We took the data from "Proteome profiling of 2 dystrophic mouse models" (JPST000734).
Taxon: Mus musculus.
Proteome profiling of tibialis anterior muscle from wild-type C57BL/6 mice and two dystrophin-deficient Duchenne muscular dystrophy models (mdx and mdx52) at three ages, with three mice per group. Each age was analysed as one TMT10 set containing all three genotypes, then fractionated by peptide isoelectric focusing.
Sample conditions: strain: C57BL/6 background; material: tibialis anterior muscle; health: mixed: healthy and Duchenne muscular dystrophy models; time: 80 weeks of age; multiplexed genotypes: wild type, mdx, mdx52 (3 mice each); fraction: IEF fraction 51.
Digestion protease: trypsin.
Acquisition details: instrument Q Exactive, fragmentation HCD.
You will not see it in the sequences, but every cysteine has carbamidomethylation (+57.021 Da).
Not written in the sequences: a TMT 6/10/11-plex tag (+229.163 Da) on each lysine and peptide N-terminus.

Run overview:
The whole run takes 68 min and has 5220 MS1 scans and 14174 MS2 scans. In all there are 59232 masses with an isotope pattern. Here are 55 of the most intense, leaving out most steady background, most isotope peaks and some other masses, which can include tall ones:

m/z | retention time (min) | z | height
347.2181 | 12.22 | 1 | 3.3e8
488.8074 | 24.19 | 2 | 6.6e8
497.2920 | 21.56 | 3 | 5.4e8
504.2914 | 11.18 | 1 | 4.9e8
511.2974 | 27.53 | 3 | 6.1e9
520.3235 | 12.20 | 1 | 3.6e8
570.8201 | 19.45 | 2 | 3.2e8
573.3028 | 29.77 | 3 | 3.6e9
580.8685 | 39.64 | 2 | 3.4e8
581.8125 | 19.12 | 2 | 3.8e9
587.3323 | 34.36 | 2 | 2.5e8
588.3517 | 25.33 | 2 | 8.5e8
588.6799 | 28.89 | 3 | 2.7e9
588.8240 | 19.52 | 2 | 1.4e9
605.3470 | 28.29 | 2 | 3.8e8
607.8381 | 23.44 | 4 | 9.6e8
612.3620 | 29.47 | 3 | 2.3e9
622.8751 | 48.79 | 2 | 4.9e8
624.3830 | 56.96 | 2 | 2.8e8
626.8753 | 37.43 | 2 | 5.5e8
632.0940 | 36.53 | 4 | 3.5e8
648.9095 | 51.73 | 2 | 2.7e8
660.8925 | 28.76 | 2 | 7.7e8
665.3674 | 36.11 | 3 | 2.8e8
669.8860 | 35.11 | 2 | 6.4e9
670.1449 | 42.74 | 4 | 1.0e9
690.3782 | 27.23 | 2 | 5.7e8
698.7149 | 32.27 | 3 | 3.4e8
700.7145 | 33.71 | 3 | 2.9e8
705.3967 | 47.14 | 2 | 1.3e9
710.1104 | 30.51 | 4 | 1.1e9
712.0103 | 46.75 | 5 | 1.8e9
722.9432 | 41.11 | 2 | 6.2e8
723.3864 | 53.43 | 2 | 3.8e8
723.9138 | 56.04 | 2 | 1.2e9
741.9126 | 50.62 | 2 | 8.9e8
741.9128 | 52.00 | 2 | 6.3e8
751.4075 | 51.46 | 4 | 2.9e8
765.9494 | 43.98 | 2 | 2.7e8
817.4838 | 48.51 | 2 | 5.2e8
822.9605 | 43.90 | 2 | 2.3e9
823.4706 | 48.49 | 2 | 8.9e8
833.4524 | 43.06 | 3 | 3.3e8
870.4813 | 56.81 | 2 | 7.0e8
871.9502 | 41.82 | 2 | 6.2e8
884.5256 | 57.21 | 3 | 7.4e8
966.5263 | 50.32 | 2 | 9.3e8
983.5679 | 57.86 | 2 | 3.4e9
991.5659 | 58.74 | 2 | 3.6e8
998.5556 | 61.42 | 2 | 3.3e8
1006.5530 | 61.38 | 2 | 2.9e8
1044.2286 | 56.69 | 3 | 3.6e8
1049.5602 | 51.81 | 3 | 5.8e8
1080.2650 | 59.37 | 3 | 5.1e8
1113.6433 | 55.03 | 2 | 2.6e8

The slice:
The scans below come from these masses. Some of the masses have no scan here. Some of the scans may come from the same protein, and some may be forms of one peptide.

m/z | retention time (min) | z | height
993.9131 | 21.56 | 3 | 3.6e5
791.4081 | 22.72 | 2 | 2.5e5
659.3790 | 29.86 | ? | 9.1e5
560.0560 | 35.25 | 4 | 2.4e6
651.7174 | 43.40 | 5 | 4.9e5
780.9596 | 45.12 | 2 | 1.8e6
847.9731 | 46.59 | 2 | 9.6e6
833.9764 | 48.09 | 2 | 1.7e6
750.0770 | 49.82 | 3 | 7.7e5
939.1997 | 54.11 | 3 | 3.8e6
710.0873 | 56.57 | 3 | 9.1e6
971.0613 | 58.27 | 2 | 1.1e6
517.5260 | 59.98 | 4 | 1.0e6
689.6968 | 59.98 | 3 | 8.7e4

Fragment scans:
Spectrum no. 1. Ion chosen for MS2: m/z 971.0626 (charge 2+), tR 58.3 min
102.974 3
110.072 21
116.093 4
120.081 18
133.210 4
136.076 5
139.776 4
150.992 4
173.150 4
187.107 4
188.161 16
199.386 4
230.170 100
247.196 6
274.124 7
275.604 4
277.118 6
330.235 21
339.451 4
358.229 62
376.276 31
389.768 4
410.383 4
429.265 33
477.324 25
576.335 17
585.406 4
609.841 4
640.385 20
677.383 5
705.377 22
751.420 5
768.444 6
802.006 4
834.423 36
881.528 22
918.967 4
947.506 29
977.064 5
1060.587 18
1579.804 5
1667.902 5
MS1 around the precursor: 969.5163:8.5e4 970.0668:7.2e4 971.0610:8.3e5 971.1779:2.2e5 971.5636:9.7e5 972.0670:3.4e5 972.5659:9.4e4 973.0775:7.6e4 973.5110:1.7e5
Marked peaks: imm F 120.081, imm Y 136.076, whole tag 230.170, int. FE 277.118, a1 330.235, b1 358.229, y1 376.276, b2 429.265, y2 477.324, b3 576.335, y3 640.385, a4 677.383, b4 705.377, y4-NH3 751.420, y4 768.444, b5 834.423, y5 881.528, b6 947.506, b7 1060.587
ID: QAFEEIILQYTK (99%)
Source protein: Autophagy-related protein 16-1 (Atg16l1, Q8C0J2)

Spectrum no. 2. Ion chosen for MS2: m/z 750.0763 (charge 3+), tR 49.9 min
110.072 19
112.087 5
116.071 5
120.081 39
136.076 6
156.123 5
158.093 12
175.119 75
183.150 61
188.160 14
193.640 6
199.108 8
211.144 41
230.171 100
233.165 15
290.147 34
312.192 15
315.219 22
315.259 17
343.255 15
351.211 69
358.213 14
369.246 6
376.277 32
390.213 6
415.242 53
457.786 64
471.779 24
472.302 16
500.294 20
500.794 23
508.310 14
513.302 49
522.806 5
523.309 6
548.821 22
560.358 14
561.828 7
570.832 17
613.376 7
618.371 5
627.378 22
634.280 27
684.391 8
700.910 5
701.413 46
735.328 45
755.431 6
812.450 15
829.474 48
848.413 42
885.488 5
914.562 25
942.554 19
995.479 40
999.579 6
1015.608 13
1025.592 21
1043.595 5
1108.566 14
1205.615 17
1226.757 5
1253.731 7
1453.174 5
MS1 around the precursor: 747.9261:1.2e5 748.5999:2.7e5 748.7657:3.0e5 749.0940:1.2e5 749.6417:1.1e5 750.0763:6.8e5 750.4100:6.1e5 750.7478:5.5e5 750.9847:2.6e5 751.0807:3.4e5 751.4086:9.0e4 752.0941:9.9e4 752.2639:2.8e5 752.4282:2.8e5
Marked peaks: -
ID: not identified

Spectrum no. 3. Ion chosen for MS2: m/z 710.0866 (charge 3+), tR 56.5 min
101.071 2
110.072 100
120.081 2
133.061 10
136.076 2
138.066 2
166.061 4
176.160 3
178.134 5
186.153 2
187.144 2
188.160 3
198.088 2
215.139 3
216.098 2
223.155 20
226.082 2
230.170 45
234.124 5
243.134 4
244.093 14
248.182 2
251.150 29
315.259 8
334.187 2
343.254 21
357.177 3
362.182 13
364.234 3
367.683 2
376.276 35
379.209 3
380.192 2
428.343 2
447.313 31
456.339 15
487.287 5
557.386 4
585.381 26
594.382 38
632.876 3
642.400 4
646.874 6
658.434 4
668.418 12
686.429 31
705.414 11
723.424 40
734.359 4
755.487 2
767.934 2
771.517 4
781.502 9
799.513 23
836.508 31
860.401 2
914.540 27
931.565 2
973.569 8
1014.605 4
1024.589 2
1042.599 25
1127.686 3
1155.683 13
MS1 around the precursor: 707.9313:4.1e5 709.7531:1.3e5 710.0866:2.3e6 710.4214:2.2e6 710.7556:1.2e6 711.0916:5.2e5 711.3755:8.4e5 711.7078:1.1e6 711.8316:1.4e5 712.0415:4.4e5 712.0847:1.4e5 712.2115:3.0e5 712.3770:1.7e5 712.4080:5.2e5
Marked peaks: imm Q 101.071, imm H 110.072, imm F 120.081, int. TI-CO 187.144, int. TI 215.139, int. DQ-CO 216.098, int. LH-CO 223.155, whole tag 230.170, int. LE 243.134, int. DQ 244.093, int. LH 251.150, a1 315.259, b1 343.254, int. IDQ 357.177, int. HLE-H2O 362.182, int. LHL 364.234, y1 376.276, int. QLH 379.209, int. HLE 380.192, a2 428.343, y2 447.313, b2 456.339, y6(2+) 487.287, a3 557.386, b3 585.381, y3 594.382, b9(2+) 646.874, a4 658.434, b4-H2O 668.418, b4 686.429, y4-H2O 705.414, y4 723.424, b11(2+) 767.934, a5 771.517, b5-H2O 781.502, b5 799.513, y5 836.508, b6 914.540, y6 973.569, a7 1014.605, b7-H2O 1024.589, b7 1042.599, a8 1127.686, b8 1155.683
ID: LLETIDQLHLEFAK (99%)
Source protein: Alpha-actinin-2 (Actn2, Q9JI91)

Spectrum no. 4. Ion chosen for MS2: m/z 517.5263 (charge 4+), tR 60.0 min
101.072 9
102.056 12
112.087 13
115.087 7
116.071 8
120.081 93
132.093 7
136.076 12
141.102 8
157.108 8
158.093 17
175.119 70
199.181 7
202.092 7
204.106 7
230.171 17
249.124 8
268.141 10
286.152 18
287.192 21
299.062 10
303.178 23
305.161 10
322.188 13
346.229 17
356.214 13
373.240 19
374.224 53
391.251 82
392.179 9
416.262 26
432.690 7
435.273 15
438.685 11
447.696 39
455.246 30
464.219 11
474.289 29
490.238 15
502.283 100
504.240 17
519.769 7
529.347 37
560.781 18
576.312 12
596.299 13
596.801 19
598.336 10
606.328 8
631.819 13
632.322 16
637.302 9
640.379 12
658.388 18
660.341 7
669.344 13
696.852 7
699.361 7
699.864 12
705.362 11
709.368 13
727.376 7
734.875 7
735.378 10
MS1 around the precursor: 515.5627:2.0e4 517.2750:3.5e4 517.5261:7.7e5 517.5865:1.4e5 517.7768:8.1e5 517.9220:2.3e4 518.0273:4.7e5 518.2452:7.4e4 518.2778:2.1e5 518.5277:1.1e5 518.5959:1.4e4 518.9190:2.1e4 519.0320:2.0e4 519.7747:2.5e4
Marked peaks: imm Q 101.072, imm E 102.056, imm R-NH3 112.087, imm F 120.081, y1-H2O 157.108, y1-NH3 158.093, y1 175.119, whole tag 230.171, y2-NH3 286.152, b1 287.192, y2 303.178, a2 346.229, b2-H2O 356.214, b2 374.224, y3 416.262, a3 474.289, b3 502.283, y4 529.347, y5-H2O 640.379, y5 658.388, y12(2+) 699.361, y13(2+) 734.875, y13(2+) 13C 735.378
ID: GSQPAGELLAAFELIQR with a calcium ion in place of two protons (+37.947 Da); the site is not settled (90%)
Source protein: Dysferlin (Dysf, Q9ESD7)

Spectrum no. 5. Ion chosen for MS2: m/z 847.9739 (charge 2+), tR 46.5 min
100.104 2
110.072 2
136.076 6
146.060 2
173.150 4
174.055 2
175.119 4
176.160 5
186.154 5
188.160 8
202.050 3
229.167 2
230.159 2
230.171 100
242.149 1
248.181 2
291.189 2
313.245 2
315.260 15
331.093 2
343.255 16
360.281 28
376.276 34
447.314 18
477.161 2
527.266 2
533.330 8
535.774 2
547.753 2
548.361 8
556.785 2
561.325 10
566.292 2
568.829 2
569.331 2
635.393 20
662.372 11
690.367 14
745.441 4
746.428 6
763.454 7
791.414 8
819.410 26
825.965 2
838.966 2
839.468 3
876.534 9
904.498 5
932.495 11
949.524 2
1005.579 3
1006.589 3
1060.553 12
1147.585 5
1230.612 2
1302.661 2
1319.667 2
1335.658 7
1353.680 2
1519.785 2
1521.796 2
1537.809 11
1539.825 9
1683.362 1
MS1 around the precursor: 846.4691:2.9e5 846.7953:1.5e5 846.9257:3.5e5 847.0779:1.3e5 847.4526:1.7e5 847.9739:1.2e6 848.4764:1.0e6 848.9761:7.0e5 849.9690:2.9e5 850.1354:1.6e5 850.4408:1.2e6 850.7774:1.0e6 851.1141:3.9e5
Marked peaks: whole tag 230.171, int. LQ 242.149, a1 315.260, b1 343.255, y1 376.276, y2 447.314, int. W[+31.9898]EE 477.161, a2 533.330, y3 548.361, b2 561.325, y4 635.393, a3 662.372, b3 690.367, y5-H2O 745.441, y5-NH3 746.428, y5 763.454, a4 791.414, b4 819.410, parent-H2O(2+) 838.966, parent-H2O(2+) 13C 839.468, y6 876.534, a5 904.498, b5 932.495, y7 1005.579, b6 1060.553, b7 1147.585, b8-H2O 1230.612, b9 1319.667, y9-NH3 1335.658
ID: LW[+31.9898]EELQSTAK (90%)
Source protein: Spectrin beta chain, erythrocytic (Sptb, P15508)

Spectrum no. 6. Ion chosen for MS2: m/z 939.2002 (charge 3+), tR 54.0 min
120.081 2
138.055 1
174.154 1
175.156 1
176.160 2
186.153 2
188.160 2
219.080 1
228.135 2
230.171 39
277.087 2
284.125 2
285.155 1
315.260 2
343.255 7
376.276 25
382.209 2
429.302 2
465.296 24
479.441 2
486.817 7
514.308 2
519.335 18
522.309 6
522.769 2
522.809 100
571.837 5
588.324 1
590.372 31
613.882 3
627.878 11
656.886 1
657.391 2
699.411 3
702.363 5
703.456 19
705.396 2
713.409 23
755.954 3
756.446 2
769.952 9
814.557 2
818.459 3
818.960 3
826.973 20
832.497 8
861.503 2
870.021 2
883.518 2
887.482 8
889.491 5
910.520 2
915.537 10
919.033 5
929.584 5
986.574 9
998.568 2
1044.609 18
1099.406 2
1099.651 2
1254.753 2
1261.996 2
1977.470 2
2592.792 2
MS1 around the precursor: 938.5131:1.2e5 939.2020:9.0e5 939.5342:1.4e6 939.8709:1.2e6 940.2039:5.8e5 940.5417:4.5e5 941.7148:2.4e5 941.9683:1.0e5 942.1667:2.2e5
Marked peaks: int. AM[+15.9949] 219.080, int. NI 228.135, whole tag 230.171, int. M[+15.9949]E 277.087, int. IGN 285.155, a1 315.260, b1 343.255, y1 376.276, int. PIGN 382.209, a2 429.302, b4(2+) 465.296, y2 519.335, b5(2+) 522.809, int. KDD 588.324, y3 590.372, b7(2+) 627.878, int. NKDD 702.363, y4 703.456, b9(2+) 713.409, b10(2+) 769.952, b3 814.557, b11-NH3(2+) 818.459, b11-NH3(2+) 13C 818.960, b11(2+) 826.973, y5 832.497, b12(2+) 883.518, b13-NH3(2+) 910.520, y6-CH4SO 915.537, b13(2+) 919.033, b4 929.584, y7-CH4SO 986.574, b5 1044.609, y8-CH4SO 1099.651, b7 1254.753
ID: LNKDDPIGNINLAM[+15.9949]EIAE[+14.0157]K (90%)
Source protein: Alpha-actinin-2 (Actn2, Q9JI91)

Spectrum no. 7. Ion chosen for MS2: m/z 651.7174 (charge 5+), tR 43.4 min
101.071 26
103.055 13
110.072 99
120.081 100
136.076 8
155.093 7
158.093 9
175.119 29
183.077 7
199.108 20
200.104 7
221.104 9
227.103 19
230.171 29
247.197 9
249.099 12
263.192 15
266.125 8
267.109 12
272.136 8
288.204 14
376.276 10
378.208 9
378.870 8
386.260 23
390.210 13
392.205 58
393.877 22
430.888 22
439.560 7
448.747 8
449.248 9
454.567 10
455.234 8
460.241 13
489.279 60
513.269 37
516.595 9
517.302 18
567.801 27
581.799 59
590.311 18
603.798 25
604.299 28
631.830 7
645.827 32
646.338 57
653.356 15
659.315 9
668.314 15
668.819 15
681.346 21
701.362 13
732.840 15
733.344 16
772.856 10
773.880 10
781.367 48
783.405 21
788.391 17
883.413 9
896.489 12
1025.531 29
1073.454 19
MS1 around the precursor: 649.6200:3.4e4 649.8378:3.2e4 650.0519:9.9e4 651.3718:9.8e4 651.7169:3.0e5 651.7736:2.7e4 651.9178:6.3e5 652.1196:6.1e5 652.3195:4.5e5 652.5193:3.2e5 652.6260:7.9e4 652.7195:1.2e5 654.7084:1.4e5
Marked peaks: imm Q 101.071, imm H 110.072, imm F 120.081, y1-NH3 158.093, y1 175.119, int. PE-CO 199.108, int. QA 200.104, int. PE 227.103, whole tag 230.171, int. EH-H2O 249.099, int. HQ 266.125, int. EH 267.109, y2-NH3 272.136, b2 386.260, y3 390.210, b5(2+) 392.205, b9(3+) 430.888, b6(2+) 448.747, b6(2+) 13C 449.248, b10(3+) 454.567, y4 489.279, b7(2+) 513.269, b3 517.302, b8(2+) 581.799, y10(2+) 603.798, y10(2+) 13C 604.299, b9(2+) 645.827, b4 646.338, y11-H2O(2+) 659.315, y11(2+) 668.314, y11(2+) 13C 668.819, b10(2+) 681.346, y6 701.362, y12(2+) 732.840, y12(2+) 13C 733.344, y13-NH3(2+) 772.856, b12(2+) 773.880, y13(2+) 781.367, b5 783.405, y7 788.391, y15(2+) 883.413, b6 896.489, b7 1025.531
ID: GVMEHLEHQAQGFPEEFRDSPDVTNR (99%)
Source protein: Spectrin beta chain, erythrocytic (Sptb, P15508)

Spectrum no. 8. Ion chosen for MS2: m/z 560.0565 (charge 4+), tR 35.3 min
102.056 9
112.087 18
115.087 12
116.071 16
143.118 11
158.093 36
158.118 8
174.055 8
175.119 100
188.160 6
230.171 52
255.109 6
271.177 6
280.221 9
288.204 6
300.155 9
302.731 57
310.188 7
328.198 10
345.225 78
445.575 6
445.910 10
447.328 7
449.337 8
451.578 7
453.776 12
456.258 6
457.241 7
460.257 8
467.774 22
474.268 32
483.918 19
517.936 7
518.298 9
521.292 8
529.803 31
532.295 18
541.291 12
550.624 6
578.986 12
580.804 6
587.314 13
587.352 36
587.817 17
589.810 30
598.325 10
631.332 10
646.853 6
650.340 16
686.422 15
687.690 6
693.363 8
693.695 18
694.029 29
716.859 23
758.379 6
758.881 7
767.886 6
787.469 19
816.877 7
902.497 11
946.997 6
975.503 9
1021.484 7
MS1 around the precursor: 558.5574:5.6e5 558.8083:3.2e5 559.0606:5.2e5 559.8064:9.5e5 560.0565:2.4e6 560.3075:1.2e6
Marked peaks: imm E 102.056, imm R-NH3 112.087, y1-NH3 158.093, y1 175.119, whole tag 230.171, y2-NH3 271.177, y2 288.204, int. LEG 300.155, y3-NH3 328.198, y3 345.225, y4-H2O 456.258, y4-NH3 457.241, y4 474.268, b11(3+) 517.936, y10(2+) 587.314, y5 587.352, y10(2+) 13C 587.817, b14(2+) 946.997
ID: PLVM[+15.9949]HQLRCNGVLEGIR (80%)
Source protein: Myosin-6 (Myh6, Q02566) (or a close relative), if the peptide is right

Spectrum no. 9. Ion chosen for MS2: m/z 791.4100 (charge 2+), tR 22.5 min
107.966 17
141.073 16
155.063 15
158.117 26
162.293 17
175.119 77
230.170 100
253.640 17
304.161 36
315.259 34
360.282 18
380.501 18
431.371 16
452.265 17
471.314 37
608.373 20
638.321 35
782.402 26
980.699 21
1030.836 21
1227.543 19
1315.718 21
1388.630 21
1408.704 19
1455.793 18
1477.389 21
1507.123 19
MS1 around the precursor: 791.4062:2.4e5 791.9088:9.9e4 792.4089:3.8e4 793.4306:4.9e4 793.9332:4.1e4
Marked peaks: -
ID: unidentified

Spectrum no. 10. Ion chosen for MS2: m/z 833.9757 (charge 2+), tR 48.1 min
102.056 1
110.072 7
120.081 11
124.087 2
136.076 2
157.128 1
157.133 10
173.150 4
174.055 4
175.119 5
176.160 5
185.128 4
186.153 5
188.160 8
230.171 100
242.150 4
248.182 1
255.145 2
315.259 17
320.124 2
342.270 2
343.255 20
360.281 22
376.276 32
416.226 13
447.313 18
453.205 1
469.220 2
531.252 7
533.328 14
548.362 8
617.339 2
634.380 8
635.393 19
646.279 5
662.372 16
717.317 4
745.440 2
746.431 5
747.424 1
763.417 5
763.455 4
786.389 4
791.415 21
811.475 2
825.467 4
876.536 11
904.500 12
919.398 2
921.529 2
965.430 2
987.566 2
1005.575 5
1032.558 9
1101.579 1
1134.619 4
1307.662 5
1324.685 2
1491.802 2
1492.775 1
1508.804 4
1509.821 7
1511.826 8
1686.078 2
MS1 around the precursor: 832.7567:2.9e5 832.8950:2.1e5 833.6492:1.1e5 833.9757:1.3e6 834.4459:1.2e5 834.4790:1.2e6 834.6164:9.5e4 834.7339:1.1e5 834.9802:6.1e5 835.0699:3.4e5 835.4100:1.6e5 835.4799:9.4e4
Relative to scan 5, the neutral mass is about 28.00 Da lighter. Shared peaks include scan 5's b1, y1, y2, y3, y4, y5, y6 and y7. Shifted by that mass: that scan's b2 to 533.328, b3 to 662.372, b4 to 791.415, b5 to 904.500, b6 to 1032.558.
Marked peaks: imm E 102.056, whole tag 230.171, int. LQ 242.150, a1 315.259, int. W[+3.9949]E 320.124, b1 343.255, y1 376.276, y2 447.313, b2 533.328, y3 548.362, a3 634.380, y4 635.393, b3 662.372, y5-H2O 745.440, y5-NH3 746.431, a4 763.417, y5 763.455, b4 791.415, parent-NH3(2+) 825.467, y6 876.536, b5 904.500, y7-H2O 987.566, y7 1005.575, b6 1032.558, b7-H2O 1101.579, y8 1134.619, y9-NH3 1307.662, y9 1324.685
ID: LW[+3.9949]EELQSTAK (90%)
Source protein: Spectrin beta chain, erythrocytic (Sptb, P15508)

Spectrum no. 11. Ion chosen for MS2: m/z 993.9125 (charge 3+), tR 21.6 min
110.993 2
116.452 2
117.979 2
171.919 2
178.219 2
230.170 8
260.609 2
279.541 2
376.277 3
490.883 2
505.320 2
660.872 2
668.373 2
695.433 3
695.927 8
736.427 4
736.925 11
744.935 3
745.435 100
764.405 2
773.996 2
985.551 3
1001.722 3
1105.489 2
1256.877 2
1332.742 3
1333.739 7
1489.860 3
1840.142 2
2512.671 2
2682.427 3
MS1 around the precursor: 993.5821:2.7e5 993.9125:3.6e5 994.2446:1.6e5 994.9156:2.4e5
Marked peaks: -
ID: unknown

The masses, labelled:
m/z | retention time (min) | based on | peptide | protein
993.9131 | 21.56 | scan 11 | not assigned | -
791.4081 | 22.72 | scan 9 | not assigned | -
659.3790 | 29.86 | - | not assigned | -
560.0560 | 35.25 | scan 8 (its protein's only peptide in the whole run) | PLVM[+15.9949]HQLRCNGVLEGIR (uncertain) | Myh6 (or a close relative), if the peptide is right (rests on one peptide)
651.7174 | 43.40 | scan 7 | GVMEHLEHQAQGFPEEFRDSPDVTNR | Sptb
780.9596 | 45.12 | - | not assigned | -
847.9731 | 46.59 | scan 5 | LW[+31.9898]EELQSTAK | Sptb
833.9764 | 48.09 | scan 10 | LW[+3.9949]EELQSTAK | Sptb
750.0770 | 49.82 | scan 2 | not assigned | -
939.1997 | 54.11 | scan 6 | LNKDDPIGNINLAM[+15.9949]EIAE[+14.0157]K | Actn2
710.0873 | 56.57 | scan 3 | LLETIDQLHLEFAK | Actn2
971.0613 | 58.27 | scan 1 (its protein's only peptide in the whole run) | QAFEEIILQYTK | Atg16l1 (rests on one peptide)
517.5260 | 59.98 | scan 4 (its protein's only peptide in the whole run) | GSQPAGELLAAFELIQR and a calcium ion in place of two protons (+37.947 Da), position not fixed by the fragments | Dysf (rests on one peptide)
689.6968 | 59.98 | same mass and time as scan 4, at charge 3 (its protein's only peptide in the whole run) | GSQPAGELLAAFELIQR plus a calcium ion in place of two protons (+37.947 Da), site not determined | Dysf (rests on one peptide)

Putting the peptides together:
- Scans 3 and 6: 2 peptides of Alpha-actinin-2 (Actn2, Q9JI91). These scans cover residues 203-221 and 510-523 of its 894 residues.
- Scans 5, 7 and 10: 2 peptides of Spectrin beta chain, erythrocytic (Sptb, P15508). These scans cover residues 789-814 and 1352-1361 of its 2128 residues.